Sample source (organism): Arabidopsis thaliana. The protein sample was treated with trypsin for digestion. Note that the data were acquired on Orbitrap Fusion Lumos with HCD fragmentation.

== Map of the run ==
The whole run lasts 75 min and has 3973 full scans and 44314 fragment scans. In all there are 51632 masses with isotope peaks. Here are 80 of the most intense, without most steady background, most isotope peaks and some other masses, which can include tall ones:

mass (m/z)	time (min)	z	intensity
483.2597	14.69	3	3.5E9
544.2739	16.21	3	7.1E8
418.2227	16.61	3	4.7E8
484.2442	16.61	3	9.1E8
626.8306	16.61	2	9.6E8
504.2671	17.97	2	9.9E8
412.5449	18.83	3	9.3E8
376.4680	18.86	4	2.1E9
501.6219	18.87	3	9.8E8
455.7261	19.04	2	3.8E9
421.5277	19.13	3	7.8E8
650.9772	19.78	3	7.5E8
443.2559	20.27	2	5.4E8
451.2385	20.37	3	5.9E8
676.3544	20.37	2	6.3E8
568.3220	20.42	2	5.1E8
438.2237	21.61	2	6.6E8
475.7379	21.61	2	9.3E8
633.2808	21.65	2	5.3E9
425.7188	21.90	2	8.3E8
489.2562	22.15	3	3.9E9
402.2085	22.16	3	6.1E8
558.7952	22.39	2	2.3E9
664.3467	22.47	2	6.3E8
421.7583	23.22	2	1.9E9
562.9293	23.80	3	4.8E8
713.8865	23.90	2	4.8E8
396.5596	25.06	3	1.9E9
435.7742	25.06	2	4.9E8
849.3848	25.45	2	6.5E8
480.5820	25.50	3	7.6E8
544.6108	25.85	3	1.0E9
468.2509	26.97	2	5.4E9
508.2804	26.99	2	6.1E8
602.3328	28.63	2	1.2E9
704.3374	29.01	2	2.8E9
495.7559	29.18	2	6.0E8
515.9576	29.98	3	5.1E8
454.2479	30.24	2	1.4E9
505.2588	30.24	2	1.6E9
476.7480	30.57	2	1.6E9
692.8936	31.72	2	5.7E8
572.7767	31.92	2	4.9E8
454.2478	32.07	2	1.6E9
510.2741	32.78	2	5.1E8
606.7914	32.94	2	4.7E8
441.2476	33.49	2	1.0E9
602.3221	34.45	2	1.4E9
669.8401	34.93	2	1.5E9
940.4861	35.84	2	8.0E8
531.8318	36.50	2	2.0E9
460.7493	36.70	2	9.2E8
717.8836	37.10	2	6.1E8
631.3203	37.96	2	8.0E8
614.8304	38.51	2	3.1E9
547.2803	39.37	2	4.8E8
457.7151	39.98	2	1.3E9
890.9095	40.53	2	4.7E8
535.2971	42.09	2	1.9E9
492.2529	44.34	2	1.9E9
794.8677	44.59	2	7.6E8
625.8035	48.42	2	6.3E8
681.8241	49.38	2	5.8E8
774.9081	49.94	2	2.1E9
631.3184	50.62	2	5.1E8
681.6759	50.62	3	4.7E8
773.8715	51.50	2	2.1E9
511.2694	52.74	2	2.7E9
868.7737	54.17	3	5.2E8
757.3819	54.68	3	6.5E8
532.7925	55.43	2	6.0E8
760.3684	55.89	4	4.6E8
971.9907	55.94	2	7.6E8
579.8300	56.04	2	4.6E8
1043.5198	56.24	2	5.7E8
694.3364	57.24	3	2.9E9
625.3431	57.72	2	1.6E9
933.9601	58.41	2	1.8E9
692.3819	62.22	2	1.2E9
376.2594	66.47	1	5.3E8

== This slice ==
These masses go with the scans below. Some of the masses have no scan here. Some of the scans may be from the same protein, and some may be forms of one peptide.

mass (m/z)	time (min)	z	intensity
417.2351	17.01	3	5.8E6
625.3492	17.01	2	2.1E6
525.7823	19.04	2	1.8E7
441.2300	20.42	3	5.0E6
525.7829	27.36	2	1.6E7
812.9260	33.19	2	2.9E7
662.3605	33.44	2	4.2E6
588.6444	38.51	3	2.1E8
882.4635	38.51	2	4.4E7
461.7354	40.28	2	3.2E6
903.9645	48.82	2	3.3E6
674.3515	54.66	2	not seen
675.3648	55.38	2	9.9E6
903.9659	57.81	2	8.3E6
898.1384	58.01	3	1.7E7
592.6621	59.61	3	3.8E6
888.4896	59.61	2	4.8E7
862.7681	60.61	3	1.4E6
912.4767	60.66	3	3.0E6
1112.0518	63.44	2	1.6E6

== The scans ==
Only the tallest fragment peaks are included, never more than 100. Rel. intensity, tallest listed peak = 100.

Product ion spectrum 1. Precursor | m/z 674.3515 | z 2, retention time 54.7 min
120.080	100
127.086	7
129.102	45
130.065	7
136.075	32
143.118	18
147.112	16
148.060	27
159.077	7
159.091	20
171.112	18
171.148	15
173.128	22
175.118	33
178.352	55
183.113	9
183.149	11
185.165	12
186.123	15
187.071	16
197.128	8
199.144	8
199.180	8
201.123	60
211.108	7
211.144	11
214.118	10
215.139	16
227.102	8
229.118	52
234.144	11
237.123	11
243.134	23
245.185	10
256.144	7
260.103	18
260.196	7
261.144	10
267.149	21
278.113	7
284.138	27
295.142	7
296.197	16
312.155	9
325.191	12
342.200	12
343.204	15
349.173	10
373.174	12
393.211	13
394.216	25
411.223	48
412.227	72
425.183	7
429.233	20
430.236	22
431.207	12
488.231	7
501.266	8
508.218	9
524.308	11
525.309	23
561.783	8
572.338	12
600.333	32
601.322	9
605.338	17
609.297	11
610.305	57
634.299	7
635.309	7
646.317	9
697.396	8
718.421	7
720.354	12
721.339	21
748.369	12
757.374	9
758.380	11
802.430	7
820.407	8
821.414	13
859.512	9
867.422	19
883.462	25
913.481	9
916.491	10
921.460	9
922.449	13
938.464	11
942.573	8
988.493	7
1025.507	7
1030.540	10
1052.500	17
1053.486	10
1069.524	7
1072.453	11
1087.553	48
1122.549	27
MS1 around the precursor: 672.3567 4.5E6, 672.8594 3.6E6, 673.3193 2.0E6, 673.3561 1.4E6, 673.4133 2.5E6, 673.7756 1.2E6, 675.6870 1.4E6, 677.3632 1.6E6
Sequence: KVSGEVPWFGIE (0.99)
From: Glutamine synthetase, chloroplastic/mitochondrial (GLN2, Q43127)
Peak identities:
148.060,y1
261.144,y2
748.369,y6
501.266,b5
600.333,b6
697.396,b7
883.462,b8
1030.540,b9
1087.553,b10
243.134,y2-H2O
211.144,b2-NH3
572.338,a6
120.080,immonium F
159.091,immonium W

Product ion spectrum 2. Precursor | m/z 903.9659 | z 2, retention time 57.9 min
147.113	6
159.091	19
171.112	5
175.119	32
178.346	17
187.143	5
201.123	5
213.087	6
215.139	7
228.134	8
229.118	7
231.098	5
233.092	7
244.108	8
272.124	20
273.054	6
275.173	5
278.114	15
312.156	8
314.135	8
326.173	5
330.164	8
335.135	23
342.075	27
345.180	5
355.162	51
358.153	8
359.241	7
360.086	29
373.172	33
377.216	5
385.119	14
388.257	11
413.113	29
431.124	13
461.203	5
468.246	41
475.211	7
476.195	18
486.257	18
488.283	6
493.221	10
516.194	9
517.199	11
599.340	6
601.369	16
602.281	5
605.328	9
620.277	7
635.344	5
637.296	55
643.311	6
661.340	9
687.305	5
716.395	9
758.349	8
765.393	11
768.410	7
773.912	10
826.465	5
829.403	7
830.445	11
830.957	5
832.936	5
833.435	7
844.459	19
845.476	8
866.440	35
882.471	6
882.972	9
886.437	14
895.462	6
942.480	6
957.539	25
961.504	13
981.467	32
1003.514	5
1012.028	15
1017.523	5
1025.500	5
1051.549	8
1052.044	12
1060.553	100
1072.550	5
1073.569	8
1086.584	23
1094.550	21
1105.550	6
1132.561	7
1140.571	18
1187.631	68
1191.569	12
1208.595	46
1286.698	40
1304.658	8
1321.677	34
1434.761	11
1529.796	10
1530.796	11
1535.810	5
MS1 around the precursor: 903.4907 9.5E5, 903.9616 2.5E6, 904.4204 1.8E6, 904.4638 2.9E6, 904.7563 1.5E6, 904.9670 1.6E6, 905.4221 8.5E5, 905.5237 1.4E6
Sequence: [Carbamyl]-VETLLNLDTKPYSDR (0.85)
From: Glutamine synthetase, chloroplastic/mitochondrial (GLN2, Q43127)
Peak identities:
175.119,y1
637.296,y5
765.393,y6
866.440,y7
981.467,y8
1094.550,y9
1208.595,y10
1321.677,y11
661.340,y11++
1434.761,y12
1535.810,y13
768.410,y13++
832.936,y14++
272.124,b2
373.172,b3
486.257,b4
599.340,b5
826.465,b7
1191.569,y10-NH3
1304.658,y11-NH3
355.162,b3-H2O
468.246,b4-H2O
345.180,a3
895.462,parent-NH3++
312.156,internal-LDT-H2O
330.164,internal-LDT
833.435,y14++ isotope

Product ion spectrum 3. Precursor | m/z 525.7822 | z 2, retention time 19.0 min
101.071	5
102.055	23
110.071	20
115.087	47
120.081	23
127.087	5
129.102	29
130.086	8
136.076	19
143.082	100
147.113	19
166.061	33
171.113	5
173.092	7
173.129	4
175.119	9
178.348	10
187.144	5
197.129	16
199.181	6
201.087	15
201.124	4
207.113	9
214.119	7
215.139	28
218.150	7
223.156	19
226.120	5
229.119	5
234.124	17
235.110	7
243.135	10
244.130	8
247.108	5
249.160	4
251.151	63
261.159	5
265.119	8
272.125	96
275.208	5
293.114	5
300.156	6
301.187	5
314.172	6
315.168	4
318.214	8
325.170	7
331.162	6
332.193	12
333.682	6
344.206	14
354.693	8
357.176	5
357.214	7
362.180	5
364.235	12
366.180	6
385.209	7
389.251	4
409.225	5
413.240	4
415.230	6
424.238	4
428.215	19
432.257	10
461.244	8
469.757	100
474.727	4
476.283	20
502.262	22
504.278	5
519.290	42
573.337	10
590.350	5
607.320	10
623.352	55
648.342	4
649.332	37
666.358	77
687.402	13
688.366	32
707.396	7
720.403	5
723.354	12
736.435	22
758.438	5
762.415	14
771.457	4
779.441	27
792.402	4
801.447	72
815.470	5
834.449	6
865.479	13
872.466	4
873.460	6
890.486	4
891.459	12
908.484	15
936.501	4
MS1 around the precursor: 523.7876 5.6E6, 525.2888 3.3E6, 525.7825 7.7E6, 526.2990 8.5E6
Sequence: AAEIFSNK[Carbamyl]K (0.90)
From: Glutamine synthetase, chloroplastic/mitochondrial (GLN2, Q43127)
Peak identities:
147.113,y1
318.214,y2
432.257,y3
519.290,y4
666.358,y5
333.682,y5++
779.441,y6
908.484,y7
143.082,b2
272.125,b3
385.209,b4
129.102,y1-H2O
130.086,y1-NH3
301.187,y2-NH3
415.230,y3-NH3
502.262,y4-NH3
648.342,y5-H2O
649.332,y5-NH3
325.170,y5-NH3++
762.415,y6-NH3
891.459,y7-NH3
115.087,a2
244.130,a3
357.214,a4
314.172,internal-AEI
102.055,immonium E
120.081,immonium F

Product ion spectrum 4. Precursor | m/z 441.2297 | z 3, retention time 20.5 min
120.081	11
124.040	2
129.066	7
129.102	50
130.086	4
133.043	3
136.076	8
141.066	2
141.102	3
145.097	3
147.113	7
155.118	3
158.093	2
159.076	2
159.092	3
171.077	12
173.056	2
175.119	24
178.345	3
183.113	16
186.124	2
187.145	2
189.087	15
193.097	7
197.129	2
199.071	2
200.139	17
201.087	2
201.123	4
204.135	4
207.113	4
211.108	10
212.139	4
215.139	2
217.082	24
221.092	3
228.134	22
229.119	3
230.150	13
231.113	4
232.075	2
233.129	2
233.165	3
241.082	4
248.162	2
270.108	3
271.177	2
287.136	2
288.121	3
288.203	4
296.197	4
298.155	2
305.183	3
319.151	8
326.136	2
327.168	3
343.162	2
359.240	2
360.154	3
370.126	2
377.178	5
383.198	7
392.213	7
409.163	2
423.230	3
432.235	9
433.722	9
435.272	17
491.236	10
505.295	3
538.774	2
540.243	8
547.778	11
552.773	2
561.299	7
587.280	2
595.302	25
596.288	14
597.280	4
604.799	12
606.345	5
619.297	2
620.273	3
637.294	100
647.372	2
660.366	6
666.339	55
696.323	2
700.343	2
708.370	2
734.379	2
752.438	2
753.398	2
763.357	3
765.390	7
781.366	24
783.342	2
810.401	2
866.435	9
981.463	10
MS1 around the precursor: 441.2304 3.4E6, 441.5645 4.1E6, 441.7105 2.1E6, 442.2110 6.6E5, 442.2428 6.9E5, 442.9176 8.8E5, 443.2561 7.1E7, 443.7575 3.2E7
Relative to scan 2, this peptide measures about 485.25 Da lighter. Recurring here: that scan's y1, y5, y6, y7 and y8.
Sequence: LNLDTKPYSDR (0.99)
From: Glutamine synthetase, chloroplastic/mitochondrial (GLN2, Q43127)
Peak identities:
175.119,y1
377.178,y3
540.243,y4
637.294,y5
319.151,y5++
765.390,y6
383.198,y6++
866.435,y7
433.722,y7++
981.463,y8
491.236,y8++
547.778,y9++
604.799,y10++
228.134,b2
158.093,y1-NH3
360.154,y3-NH3
620.273,y5-NH3
538.774,y9-H2O++
596.288,y10-NH3++
211.108,b2-NH3
200.139,a2
343.162,internal-NLD
136.076,immonium Y

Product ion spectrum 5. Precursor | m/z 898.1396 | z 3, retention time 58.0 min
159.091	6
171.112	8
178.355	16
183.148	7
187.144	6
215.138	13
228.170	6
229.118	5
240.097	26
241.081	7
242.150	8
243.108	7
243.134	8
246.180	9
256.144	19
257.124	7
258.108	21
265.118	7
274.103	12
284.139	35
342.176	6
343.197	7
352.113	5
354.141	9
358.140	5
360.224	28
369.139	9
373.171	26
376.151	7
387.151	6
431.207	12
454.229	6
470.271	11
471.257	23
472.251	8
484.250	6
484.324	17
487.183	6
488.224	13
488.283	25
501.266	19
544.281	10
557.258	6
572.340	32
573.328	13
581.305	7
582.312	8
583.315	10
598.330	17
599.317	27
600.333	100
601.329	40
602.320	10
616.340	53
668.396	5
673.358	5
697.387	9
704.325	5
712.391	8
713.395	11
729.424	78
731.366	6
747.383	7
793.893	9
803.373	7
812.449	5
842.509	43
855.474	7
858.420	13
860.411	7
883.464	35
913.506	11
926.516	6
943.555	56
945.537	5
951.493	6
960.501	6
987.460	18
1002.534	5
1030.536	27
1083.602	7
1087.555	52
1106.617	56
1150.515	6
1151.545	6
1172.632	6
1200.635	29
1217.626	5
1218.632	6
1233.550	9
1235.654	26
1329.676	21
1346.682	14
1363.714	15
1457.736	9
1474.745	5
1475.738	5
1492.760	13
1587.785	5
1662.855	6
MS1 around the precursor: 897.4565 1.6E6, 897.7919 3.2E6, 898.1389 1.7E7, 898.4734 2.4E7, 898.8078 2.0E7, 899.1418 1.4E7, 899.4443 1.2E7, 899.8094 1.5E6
Compared with scan 1, the neutral mass is about 1344.71 Da heavier. Recurring here: that scan's b5, b6, b7, b8, b9 and b10. Moved by the same mass: scan 1's y1 to 1492.760 (y12 here).
Sequence: KVSGEVPWFGIEQEYTLLQQNVK (0.99)
From: Glutamine synthetase, chloroplastic/mitochondrial (GLN2, Q43127)
Peak identities:
246.180,y2
360.224,y3
488.283,y4
616.340,y5
729.424,y6
842.509,y7
943.555,y8
1106.617,y9
1235.654,y10
1363.714,y11
1492.760,y12
1662.855,y14
228.170,b2
501.266,b5
600.333,b6
697.387,b7
883.464,b8
1030.536,b9
1087.555,b10
544.281,b10++
1200.635,b11
1329.676,b12
1457.736,b13
793.893,b14++
343.197,y3-NH3
470.271,y4-H2O
471.257,y4-NH3
599.317,y5-NH3
712.391,y6-NH3
1218.632,y10-NH3
1346.682,y11-NH3
673.358,y11-H2O++
1474.745,y12-H2O
1475.738,y12-NH3
572.340,a6
855.474,a8
1002.534,a9
171.112,internal-GI
187.144,internal-TL-CO
215.138,internal-TL
229.118,internal-EV
240.097,internal-EQ-H2O
242.150,internal-LQ
243.108,internal-QN
243.134,internal-IE
256.144,internal-PW-CO
257.124,internal-QQ
258.108,internal-EQ
265.118,internal-YT
274.103,internal-SGE
284.139,internal-PW
342.176,internal-QNV
369.139,internal-EQE-H2O
373.171,internal-VSGE
387.151,internal-EQE
431.207,internal-PWF
484.250,internal-LQQN
488.224,internal-PWFG
159.091,immonium W

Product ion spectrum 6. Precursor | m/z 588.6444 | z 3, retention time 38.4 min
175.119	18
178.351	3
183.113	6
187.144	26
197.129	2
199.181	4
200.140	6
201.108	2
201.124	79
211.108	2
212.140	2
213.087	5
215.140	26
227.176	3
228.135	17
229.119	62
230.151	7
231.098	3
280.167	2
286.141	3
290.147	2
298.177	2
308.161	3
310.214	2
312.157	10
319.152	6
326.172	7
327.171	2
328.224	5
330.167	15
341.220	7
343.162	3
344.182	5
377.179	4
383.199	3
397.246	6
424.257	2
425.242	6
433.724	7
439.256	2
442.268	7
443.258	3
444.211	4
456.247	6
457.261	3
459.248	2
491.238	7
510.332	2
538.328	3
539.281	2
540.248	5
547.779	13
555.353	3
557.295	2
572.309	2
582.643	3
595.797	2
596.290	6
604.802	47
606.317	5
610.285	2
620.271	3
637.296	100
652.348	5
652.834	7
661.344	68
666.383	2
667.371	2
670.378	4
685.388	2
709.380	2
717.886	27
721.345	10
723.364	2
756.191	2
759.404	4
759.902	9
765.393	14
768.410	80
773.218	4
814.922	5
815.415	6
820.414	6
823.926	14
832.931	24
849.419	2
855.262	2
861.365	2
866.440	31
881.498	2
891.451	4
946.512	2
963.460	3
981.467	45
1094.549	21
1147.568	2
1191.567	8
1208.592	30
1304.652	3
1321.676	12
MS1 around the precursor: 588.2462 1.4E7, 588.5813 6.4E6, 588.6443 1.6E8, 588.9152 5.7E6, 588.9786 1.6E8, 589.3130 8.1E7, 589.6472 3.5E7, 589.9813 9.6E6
Against scan 2, the neutral mass is about 43.01 Da lighter. Recurring here: that scan's y7, y8, y9, y10, y11, y11++, y13++ and y14++. Moved by the same mass: scan 2's b2 to 229.119, b3 to 330.167.
Sequence: VETLLNLDTKPYSDR (0.99)
From: Glutamine synthetase, chloroplastic/mitochondrial (GLN2, Q43127)
Peak identities:
175.119,y1
290.147,y2
377.179,y3
540.248,y4
637.296,y5
319.152,y5++
765.393,y6
383.199,y6++
866.440,y7
433.724,y7++
981.467,y8
491.238,y8++
1094.549,y9
547.779,y9++
1208.592,y10
604.802,y10++
1321.676,y11
661.344,y11++
717.886,y12++
768.410,y13++
832.931,y14++
229.119,b2
330.167,b3
670.378,b6
620.271,y5-NH3
849.419,y7-NH3
963.460,y8-H2O
1191.567,y10-NH3
595.797,y10-H2O++
596.290,y10-NH3++
1304.652,y11-NH3
652.834,y11-NH3++
759.404,y13-H2O++
759.902,y13-NH3++
823.926,y14-H2O++
211.108,b2-H2O
312.157,b3-H2O
425.242,b4-H2O
538.328,b5-H2O
201.124,a2
582.643,parent-H2O+++
187.144,internal-TL-CO
197.129,internal-TL-H2O
199.181,internal-LL-CO
200.140,internal-LN-CO
212.140,internal-TK-H2O
213.087,internal-ET-H2O
215.140,internal-TL
227.176,internal-LL
228.135,internal-LN
230.151,internal-TK
231.098,internal-ET
310.214,internal-TLL-H2O
326.172,internal-ETL-H2O
328.224,internal-TLL
341.220,internal-LLN
343.162,internal-NLD
344.182,internal-ETL
442.268,internal-TLLN
444.211,internal-NLDT
456.247,internal-LNLD

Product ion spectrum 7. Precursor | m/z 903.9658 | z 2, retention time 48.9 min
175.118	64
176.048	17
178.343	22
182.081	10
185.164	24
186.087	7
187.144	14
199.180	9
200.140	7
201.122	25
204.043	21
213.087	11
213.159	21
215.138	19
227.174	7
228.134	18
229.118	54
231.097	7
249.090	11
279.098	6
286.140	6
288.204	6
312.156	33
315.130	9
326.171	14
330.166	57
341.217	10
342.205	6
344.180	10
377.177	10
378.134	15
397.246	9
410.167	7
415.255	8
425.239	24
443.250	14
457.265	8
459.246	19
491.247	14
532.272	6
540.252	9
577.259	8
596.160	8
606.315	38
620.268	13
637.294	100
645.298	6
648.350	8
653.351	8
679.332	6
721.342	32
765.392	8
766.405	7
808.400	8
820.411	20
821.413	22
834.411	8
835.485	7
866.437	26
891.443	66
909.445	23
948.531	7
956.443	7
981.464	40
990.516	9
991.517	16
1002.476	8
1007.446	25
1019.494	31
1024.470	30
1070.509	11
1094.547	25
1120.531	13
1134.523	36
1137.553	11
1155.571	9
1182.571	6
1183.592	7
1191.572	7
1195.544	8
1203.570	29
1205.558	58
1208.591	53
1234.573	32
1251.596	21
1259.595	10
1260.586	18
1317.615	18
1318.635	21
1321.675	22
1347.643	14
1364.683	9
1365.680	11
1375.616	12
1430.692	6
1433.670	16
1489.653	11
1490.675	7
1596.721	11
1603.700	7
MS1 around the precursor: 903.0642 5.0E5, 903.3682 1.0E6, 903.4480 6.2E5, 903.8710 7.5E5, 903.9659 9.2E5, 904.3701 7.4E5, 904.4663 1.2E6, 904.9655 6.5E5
Compared with scan 6, the neutral mass is about 43.01 Da heavier. Recurring here: that scan's b2, b3, y1, y3 and y5. Moved by the same mass: that scan's y6 to 808.400, y7 to 909.445, y8 to 1024.470, y9 to 1137.553, y10 to 1251.596.
Sequence: VETLLNLDTK[Carbamyl]PYSDR (0.90)
From: Glutamine synthetase, chloroplastic/mitochondrial (GLN2, Q43127)
Peak identities:
175.118,y1
377.177,y3
637.294,y5
808.400,y6
909.445,y7
1024.470,y8
1137.553,y9
1251.596,y10
1364.683,y11
229.118,b2
330.166,b3
443.250,b4
620.268,y5-NH3
1007.446,y8-NH3
1120.531,y9-NH3
1234.573,y10-NH3
1347.643,y11-NH3
312.156,b3-H2O
425.239,b4-H2O
653.351,b6-NH3
201.122,a2
415.255,a4
326.171,internal-ETL-H2O
341.217,internal-LLN
344.180,internal-ETL
457.265,internal-ETLL
1365.680,y11 isotope

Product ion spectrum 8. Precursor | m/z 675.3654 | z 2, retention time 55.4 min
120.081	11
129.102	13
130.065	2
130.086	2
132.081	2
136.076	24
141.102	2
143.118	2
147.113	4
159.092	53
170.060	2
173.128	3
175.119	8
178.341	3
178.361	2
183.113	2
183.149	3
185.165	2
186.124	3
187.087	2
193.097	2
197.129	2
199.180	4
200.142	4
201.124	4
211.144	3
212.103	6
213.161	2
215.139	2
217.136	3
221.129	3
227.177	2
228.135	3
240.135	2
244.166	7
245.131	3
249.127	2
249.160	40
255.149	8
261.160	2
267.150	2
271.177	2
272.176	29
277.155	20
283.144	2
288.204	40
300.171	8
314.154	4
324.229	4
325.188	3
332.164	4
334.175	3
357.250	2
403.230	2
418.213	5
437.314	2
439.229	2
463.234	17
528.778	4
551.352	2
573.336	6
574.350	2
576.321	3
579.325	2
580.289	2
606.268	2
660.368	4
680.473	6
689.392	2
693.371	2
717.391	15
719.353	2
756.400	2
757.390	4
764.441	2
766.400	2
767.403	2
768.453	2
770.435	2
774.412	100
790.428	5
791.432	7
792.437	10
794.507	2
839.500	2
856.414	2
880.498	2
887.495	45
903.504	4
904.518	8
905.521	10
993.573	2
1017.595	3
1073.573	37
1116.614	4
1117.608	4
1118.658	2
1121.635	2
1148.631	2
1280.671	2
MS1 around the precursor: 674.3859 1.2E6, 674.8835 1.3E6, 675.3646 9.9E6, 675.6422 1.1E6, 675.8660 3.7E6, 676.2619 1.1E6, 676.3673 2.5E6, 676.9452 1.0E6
Sequence: YIWIGGSGIDLR (0.99)
From: Glutamine synthetase, chloroplastic/mitochondrial (GLN2, Q43127)
Peak identities:
175.119,y1
288.204,y2
403.230,y3
573.336,y5
660.368,y6
717.391,y7
774.412,y8
887.495,y9
1073.573,y10
277.155,b2
463.234,b3
576.321,b4
271.177,y2-NH3
756.400,y8-H2O
757.390,y8-NH3
528.778,y10-NH3++
249.160,a2
228.135,internal-IGG
272.176,internal-IW-CO
300.171,internal-IW
136.076,immonium Y
159.092,immonium W

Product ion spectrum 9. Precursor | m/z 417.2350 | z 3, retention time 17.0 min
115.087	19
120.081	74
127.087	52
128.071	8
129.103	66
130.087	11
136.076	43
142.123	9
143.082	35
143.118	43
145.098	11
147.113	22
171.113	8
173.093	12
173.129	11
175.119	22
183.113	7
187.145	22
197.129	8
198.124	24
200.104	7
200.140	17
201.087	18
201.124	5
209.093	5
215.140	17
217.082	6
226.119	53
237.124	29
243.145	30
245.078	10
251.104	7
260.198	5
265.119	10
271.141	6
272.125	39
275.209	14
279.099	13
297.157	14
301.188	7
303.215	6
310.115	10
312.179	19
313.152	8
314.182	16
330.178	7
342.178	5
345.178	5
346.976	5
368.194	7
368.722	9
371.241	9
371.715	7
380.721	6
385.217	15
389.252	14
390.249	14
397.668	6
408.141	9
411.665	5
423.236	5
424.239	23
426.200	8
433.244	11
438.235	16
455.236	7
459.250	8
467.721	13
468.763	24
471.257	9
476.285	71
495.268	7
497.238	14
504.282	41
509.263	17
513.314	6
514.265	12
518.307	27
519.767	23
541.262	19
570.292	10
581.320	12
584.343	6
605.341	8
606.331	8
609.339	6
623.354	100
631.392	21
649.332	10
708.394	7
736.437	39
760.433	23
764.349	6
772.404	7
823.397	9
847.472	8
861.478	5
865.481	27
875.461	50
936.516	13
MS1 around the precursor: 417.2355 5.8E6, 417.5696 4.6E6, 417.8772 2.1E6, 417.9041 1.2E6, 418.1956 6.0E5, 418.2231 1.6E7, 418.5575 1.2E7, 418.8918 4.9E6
Against scan 3, this peptide measures about 199.13 Da heavier. Shared peaks include scan 3's y1. Moved by the same mass, divided by the ion's charge: that scan's y5 to 865.481 (y7 here), y5++ to 433.244 (y7++ here).
Sequence: [Carbamyl]-AKAAEIFSNKK (0.85)
From: Glutamine synthetase, chloroplastic/mitochondrial (GLN2, Q43127)
Peak identities:
147.113,y1
275.209,y2
389.252,y3
476.285,y4
623.354,y5
312.179,y5++
736.437,y6
368.722,y6++
865.481,y7
433.244,y7++
936.516,y8
468.763,y8++
504.282,y9++
243.145,b2
314.182,b3
385.217,b4
514.265,b5
129.103,y1-H2O
130.087,y1-NH3
371.241,y3-H2O
605.341,y5-H2O
606.331,y5-NH3
847.472,y7-H2O
424.239,y7-H2O++
226.119,b2-NH3
297.157,b3-NH3
368.194,b4-NH3
497.238,b5-NH3
609.339,b6-H2O
115.087,internal-AA-CO
143.082,internal-AA
173.093,internal-AE-CO
200.140,internal-KA
201.087,internal-AE
272.125,internal-AAE
330.178,internal-SNK
120.081,immonium F

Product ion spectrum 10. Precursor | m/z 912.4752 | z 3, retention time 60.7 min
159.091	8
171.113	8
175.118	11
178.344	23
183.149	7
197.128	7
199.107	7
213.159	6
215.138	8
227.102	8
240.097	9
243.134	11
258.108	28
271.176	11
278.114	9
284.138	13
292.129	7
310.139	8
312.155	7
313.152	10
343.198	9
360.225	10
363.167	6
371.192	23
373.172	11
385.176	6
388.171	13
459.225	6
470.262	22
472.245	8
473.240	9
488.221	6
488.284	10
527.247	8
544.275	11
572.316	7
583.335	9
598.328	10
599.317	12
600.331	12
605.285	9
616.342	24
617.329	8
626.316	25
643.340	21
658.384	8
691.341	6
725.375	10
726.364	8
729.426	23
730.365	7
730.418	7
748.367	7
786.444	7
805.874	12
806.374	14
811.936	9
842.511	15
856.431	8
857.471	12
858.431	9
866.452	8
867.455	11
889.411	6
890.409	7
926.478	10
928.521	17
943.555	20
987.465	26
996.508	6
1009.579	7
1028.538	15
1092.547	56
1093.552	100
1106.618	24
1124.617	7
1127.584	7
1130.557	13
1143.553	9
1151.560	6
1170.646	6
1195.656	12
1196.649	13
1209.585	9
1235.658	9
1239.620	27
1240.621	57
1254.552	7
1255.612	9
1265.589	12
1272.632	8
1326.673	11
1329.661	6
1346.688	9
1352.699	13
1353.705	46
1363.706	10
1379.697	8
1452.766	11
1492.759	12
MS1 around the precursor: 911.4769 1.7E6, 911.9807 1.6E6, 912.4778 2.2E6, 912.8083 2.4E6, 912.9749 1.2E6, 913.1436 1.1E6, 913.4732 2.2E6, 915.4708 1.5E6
Compared with scan 5, the neutral mass is about 43.01 Da heavier. Recurring here: scan 5's y5, y6, y7, y8, y9, y10, y11 and y12. Moved by the same mass: that scan's b2 to 271.176, b5 to 544.275, b6 to 643.340, b8 to 926.478, b10 to 1130.557.
Sequence: K[Carbamyl]VSGEVPWFGIEQEYTLLQQNVK (0.55) or [Carbamyl]-KVSGEVPWFGIEQEYTLLQQNVK (0.35)
Same sequence; the site is what is uncertain.
From: Glutamine synthetase, chloroplastic/mitochondrial (GLN2, Q43127)
Peak identities under the best match:
360.225,y3
488.284,y4
616.342,y5
729.426,y6
842.511,y7
943.555,y8
1106.618,y9
1235.658,y10
1363.706,y11
1492.759,y12
271.176,b2
544.275,b5
643.340,b6
926.478,b8
1130.557,b10
343.198,y3-NH3
599.317,y5-NH3
1346.688,y11-NH3
527.247,b5-NH3
626.316,b6-NH3
371.192,internal-IEQ
373.172,internal-VSGE
159.091,immonium W

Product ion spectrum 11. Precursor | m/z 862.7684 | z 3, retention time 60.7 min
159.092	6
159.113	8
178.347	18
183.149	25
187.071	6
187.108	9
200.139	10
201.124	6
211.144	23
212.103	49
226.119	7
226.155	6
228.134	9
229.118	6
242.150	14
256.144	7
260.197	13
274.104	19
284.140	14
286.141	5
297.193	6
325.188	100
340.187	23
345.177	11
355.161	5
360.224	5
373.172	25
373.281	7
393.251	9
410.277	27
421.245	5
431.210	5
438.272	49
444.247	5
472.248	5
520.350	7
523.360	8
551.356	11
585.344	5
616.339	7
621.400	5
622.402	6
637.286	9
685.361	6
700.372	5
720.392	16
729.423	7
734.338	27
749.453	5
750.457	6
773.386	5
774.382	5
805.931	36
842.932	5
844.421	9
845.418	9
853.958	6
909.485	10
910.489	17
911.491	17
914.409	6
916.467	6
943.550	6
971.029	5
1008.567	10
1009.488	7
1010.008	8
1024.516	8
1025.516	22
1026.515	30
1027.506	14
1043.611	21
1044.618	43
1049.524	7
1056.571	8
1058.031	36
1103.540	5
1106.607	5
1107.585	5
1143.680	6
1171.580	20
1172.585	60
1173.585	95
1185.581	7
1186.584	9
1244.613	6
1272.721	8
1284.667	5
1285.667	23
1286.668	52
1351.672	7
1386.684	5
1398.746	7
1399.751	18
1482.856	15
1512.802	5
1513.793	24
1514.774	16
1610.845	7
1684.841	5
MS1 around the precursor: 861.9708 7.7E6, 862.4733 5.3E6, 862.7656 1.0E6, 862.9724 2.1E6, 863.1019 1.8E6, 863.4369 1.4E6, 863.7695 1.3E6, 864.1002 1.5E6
Sequence: VSGEVPWFGIEQEYTLLQQNVK with a sodium ion in place of a proton (+21.982 Da) (unlocalised) (0.40)
From: Glutamine synthetase, chloroplastic/mitochondrial (GLN2, Q43127), if the peptide is right
Peak identities:
360.224,y3
616.339,y5
729.423,y6
943.550,y8
1106.607,y9
1514.774,y12
1684.841,y14
842.932,y14++
916.467,y15++
1009.488,y16++
1058.031,y17++
1107.585,y18++
187.108,b2
373.172,b4
472.248,b5
1049.524,y17-NH3++
226.119,b3-H2O
355.161,b4-H2O
159.113,a2
345.177,a4
444.247,a5
159.092,immonium W

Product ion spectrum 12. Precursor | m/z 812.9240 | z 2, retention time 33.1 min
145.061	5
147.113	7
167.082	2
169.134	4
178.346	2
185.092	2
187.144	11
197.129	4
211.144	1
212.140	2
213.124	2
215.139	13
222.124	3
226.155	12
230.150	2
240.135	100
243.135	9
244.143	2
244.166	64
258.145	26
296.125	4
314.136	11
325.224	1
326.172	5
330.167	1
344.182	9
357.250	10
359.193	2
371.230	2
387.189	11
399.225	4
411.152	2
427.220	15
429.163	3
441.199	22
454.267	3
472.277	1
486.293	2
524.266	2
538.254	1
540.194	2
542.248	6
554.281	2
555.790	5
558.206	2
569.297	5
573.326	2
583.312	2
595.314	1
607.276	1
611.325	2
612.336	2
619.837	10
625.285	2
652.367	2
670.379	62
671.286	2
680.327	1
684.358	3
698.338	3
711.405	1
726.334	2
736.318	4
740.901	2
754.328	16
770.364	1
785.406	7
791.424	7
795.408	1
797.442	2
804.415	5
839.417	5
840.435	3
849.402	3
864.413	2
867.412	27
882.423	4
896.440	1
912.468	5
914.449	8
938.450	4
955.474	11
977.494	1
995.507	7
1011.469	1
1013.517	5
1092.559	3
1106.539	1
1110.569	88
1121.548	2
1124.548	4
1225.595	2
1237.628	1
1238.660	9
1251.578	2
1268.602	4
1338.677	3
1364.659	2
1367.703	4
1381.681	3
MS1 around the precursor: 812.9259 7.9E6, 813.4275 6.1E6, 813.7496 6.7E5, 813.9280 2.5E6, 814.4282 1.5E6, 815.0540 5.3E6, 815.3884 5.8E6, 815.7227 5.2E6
Sequence: [Carbamyl]-TIEKPVEDPSELPK (0.90)
From: Glutamine synthetase, chloroplastic/mitochondrial (GLN2, Q43127)
Peak identities:
147.113,y1
244.166,y2
357.250,y3
486.293,y4
573.326,y5
670.379,y6
785.406,y7
914.449,y8
1013.517,y9
1110.569,y10
555.790,y10++
1238.660,y11
619.837,y11++
1367.703,y12
684.358,y12++
740.901,y13++
145.061,b1
258.145,b2
387.189,b3
612.336,b5
711.405,b6
955.474,b8
1268.602,b11
1381.681,b12
226.155,y2-H2O
652.367,y6-H2O
896.440,y8-H2O
995.507,y9-H2O
1092.559,y10-H2O
611.325,y11-NH3++
240.135,b2-H2O
595.314,b5-NH3
938.450,b8-NH3
1121.548,b10-H2O
1251.578,b11-NH3
1364.659,b12-NH3
230.150,a2
359.193,a3
804.415,parent-NH3++
167.082,internal-PS-H2O
169.134,internal-PV-CO
185.092,internal-PS
197.129,internal-PV
211.144,internal-LP
215.139,internal-IE-CO
243.135,internal-IE
296.125,internal-PSE-H2O
314.136,internal-PSE
325.224,internal-KPV
326.172,internal-PVE
330.167,internal-SEL
371.230,internal-IEK
427.220,internal-PSEL
429.163,internal-EDPS
441.199,internal-PVED
454.267,internal-EKPV
538.254,internal-PVEDP
625.285,internal-PVEDPS

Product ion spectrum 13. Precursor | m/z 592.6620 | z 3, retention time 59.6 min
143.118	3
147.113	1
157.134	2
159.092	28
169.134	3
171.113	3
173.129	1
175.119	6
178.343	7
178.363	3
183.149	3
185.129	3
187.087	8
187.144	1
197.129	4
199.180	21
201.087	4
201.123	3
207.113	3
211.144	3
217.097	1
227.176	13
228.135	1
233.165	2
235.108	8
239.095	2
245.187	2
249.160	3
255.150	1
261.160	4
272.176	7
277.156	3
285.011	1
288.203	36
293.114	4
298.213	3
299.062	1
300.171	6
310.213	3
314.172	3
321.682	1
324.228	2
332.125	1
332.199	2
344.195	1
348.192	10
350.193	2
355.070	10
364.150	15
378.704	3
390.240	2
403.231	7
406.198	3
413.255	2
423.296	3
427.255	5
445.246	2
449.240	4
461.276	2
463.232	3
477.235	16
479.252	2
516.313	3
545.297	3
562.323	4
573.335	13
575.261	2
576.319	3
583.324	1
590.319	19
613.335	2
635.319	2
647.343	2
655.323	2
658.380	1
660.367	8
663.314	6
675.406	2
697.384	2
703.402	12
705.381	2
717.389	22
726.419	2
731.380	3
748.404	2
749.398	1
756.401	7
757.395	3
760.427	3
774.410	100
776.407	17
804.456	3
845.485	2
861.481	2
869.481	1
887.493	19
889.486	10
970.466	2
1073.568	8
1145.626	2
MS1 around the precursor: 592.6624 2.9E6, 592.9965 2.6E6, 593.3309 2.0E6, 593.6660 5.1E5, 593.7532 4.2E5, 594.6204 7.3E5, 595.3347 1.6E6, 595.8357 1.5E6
Relative to scan 8, the neutral mass is about 426.25 Da heavier. The peaks in common include scan 8's y2, y3, y5, y6, y7, y8, y9 and y10. Shifted by that mass: scan 8's b2 to 703.402 (b6 here), b3 to 889.486 (b7 here).
Sequence: IIAEYIWIGGSGIDLR (0.99)
From: Glutamine synthetase, chloroplastic/mitochondrial (GLN2, Q43127)
Peak identities:
175.119,y1
288.203,y2
403.231,y3
516.313,y4
573.335,y5
660.367,y6
717.389,y7
774.410,y8
887.493,y9
1073.568,y10
227.176,b2
298.213,b3
427.255,b4
590.319,b5
703.402,b6
889.486,b7
321.682,y6-H2O++
350.193,y7-H2O++
756.401,y8-H2O
378.704,y8-H2O++
869.481,y9-H2O
199.180,a2
562.323,a5
675.406,a6
861.481,a7
143.118,internal-IG-CO
157.134,internal-IA-CO
171.113,internal-IG
185.129,internal-IA
201.087,internal-AE
228.135,internal-IGG
249.160,internal-YI-CO
272.176,internal-IW-CO
277.156,internal-YI
293.114,internal-EY
300.171,internal-IW
314.172,internal-IAE
364.150,internal-AEY
406.198,internal-EYI
413.255,internal-IWI
463.232,internal-YIW
477.235,internal-IAEY
576.319,internal-YIWI
159.092,immonium W

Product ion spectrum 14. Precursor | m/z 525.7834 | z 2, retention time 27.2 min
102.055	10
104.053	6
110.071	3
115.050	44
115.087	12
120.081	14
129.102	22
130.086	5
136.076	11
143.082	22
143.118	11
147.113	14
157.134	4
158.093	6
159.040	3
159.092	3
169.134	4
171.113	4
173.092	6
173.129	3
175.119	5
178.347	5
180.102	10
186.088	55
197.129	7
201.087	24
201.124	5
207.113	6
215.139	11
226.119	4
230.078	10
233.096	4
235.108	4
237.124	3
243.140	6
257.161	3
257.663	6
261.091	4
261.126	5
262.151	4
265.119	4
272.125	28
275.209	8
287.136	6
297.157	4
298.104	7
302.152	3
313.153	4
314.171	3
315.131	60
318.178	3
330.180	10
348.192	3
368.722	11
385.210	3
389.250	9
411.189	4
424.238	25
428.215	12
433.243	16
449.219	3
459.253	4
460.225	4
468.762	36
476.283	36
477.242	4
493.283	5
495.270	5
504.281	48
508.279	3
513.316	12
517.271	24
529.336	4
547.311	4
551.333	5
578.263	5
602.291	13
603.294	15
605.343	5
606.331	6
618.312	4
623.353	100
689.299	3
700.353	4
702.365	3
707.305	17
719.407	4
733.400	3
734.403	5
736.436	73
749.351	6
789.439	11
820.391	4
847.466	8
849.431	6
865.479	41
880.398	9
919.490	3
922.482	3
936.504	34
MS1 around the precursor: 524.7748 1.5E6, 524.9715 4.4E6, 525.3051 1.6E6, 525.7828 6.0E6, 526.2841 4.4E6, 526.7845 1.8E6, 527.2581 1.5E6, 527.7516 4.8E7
Against scan 9, this peptide measures about 199.13 Da lighter. The peaks in common include scan 9's y3, y4, y5, y6, y6++, y7, y7++ and y8++. Moved by the same mass: scan 9's b3 to 115.050 (b1 here), b4 to 186.088 (b2 here), b5 to 315.131 (b3 here).
Sequence: [Carbamyl]-AAEIFSNKK (0.90)
From: Glutamine synthetase, chloroplastic/mitochondrial (GLN2, Q43127)
Peak identities:
147.113,y1
275.209,y2
389.250,y3
476.283,y4
623.353,y5
736.436,y6
368.722,y6++
865.479,y7
433.243,y7++
468.762,y8++
115.050,b1
186.088,b2
315.131,b3
428.215,b4
129.102,y1-H2O
130.086,y1-NH3
459.253,y4-NH3
605.343,y5-H2O
606.331,y5-NH3
719.407,y6-NH3
847.466,y7-H2O
424.238,y7-H2O++
919.490,y8-NH3
158.093,a2
287.136,a3
517.271,parent-NH3++
173.092,internal-AE-CO
201.087,internal-AE
207.113,internal-FS-CO
235.108,internal-FS
314.171,internal-AEI
330.180,internal-SNK
348.192,internal-IFS
102.055,immonium E
120.081,immonium F

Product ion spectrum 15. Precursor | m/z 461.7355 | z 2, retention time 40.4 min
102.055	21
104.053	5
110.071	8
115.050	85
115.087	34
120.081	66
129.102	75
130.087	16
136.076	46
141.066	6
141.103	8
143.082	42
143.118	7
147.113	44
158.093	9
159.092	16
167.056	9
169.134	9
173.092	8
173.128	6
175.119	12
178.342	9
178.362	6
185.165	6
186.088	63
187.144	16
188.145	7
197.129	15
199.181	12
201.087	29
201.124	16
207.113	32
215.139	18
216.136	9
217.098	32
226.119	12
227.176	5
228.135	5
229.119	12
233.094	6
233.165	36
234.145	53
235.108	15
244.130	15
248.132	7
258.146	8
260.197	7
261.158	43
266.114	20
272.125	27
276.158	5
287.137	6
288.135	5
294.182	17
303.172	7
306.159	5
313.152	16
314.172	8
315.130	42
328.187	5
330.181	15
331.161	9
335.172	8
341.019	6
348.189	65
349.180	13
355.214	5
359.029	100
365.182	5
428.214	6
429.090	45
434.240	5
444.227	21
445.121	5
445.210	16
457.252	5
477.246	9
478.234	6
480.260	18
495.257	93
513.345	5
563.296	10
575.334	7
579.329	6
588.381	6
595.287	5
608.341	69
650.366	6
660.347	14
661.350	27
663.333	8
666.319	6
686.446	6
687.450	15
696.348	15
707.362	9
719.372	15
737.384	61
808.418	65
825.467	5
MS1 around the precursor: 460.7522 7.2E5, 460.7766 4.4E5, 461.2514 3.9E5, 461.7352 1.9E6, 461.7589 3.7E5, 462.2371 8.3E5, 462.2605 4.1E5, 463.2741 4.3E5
Compared with scan 14, the neutral mass is about 128.10 Da lighter. Shared peaks include scan 14's b1, b2, b3, b4 and y1. Moved by the same mass: scan 14's y3 to 261.158 (y2 here), y4 to 348.189 (y3 here), y5 to 495.257 (y4 here), y6 to 608.341 (y5 here), y7 to 737.384 (y6 here).
Sequence: [Carbamyl]-AAEIFSNK (0.90)
From: Glutamine synthetase, chloroplastic/mitochondrial (GLN2, Q43127)
Peak identities:
147.113,y1
261.158,y2
348.189,y3
495.257,y4
248.132,y4++
608.341,y5
737.384,y6
808.418,y7
115.050,b1
186.088,b2
315.130,b3
428.214,b4
129.102,y1-H2O
130.087,y1-NH3
244.130,y2-NH3
330.181,y3-H2O
331.161,y3-NH3
477.246,y4-H2O
478.234,y4-NH3
719.372,y6-H2O
158.093,a2
287.137,a3
173.092,internal-AE-CO
201.087,internal-AE
207.113,internal-FS-CO
217.098,internal-FS-H2O
235.108,internal-FS
314.172,internal-AEI
102.055,immonium E
120.081,immonium F

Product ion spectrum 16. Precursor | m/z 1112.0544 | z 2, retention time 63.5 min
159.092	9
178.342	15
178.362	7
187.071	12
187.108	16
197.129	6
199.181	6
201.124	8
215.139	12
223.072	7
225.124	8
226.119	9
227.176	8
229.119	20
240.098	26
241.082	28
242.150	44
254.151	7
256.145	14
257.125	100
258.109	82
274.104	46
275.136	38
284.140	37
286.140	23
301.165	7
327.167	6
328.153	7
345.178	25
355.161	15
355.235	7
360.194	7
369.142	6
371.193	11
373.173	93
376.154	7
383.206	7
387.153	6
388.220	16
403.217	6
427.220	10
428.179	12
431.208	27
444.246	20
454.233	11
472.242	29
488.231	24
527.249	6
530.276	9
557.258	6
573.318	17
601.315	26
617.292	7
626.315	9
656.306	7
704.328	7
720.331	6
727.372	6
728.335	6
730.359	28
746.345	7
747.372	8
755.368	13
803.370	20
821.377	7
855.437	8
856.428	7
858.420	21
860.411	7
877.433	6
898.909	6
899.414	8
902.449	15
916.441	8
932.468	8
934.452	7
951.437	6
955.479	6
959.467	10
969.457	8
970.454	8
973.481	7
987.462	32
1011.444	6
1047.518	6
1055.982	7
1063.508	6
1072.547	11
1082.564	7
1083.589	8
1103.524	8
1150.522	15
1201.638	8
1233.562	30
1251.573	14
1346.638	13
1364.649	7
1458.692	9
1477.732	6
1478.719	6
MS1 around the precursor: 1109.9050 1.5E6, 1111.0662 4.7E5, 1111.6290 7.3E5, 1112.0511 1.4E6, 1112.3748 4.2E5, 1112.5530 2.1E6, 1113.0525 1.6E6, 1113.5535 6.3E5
Sequence: VSGEVPWFGIEQEYTLLQQ (0.99)
From: Glutamine synthetase, chloroplastic/mitochondrial (GLN2, Q43127)
Peak identities:
275.136,y2
388.220,y3
187.108,b2
373.173,b4
472.242,b5
755.368,b7
902.449,b8
959.467,b9
1072.547,b10
1458.692,b13
257.125,y2-H2O
258.109,y2-NH3
371.193,y3-NH3
877.433,y7-NH3
226.119,b3-H2O
355.161,b4-H2O
454.233,b5-H2O
345.178,a4
444.246,a5
274.104,internal-SGE
286.140,internal-GEV
355.235,internal-LLQ
369.142,internal-EQE-H2O
383.206,internal-VPW
387.153,internal-EQE
431.208,internal-PWF
488.231,internal-PWFG
530.276,internal-VPWF
601.315,internal-PWFGI
730.359,internal-PWFGIE
159.092,immonium W

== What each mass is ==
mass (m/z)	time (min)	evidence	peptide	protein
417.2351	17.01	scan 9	[Carbamyl]-AKAAEIFSNKK	GLN2
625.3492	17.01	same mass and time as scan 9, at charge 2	[Carbamyl]-AKAAEIFSNKK	GLN2
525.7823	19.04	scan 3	AAEIFSNK[Carbamyl]K	GLN2
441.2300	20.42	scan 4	LNLDTKPYSDR	GLN2
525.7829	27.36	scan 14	[Carbamyl]-AAEIFSNKK	GLN2
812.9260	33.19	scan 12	[Carbamyl]-TIEKPVEDPSELPK	GLN2
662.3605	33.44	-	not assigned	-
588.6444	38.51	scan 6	VETLLNLDTKPYSDR	GLN2
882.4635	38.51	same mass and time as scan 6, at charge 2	VETLLNLDTKPYSDR	GLN2
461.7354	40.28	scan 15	[Carbamyl]-AAEIFSNK	GLN2
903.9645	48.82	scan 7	VETLLNLDTK[Carbamyl]PYSDR	GLN2
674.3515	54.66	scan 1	KVSGEVPWFGIE	GLN2
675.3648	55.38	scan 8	YIWIGGSGIDLR	GLN2
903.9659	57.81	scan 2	[Carbamyl]-VETLLNLDTKPYSDR	GLN2
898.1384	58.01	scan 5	KVSGEVPWFGIEQEYTLLQQNVK	GLN2
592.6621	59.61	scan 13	IIAEYIWIGGSGIDLR	GLN2
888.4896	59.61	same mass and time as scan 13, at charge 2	IIAEYIWIGGSGIDLR	GLN2
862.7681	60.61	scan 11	VSGEVPWFGIEQEYTLLQQNVK + a sodium ion in place of a proton (+21.982 Da) (site open) (only a guess)	GLN2, if the peptide is right
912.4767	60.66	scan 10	K[Carbamyl]VSGEVPWFGIEQEYTLLQQNVK (site uncertain)	GLN2
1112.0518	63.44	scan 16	VSGEVPWFGIEQEYTLLQQ	GLN2

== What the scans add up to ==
- Scans 1, 2, 3, 4, 5, 6, 7, 8, 9, 10, 12, 13, 14, 15 and 16: 11 peptides of Glutamine synthetase, chloroplastic/mitochondrial (GLN2, Q43127). These scans cover residues 62-92, 97-110 and 166-198 of its 430 residues. Scan 11 may belong here too.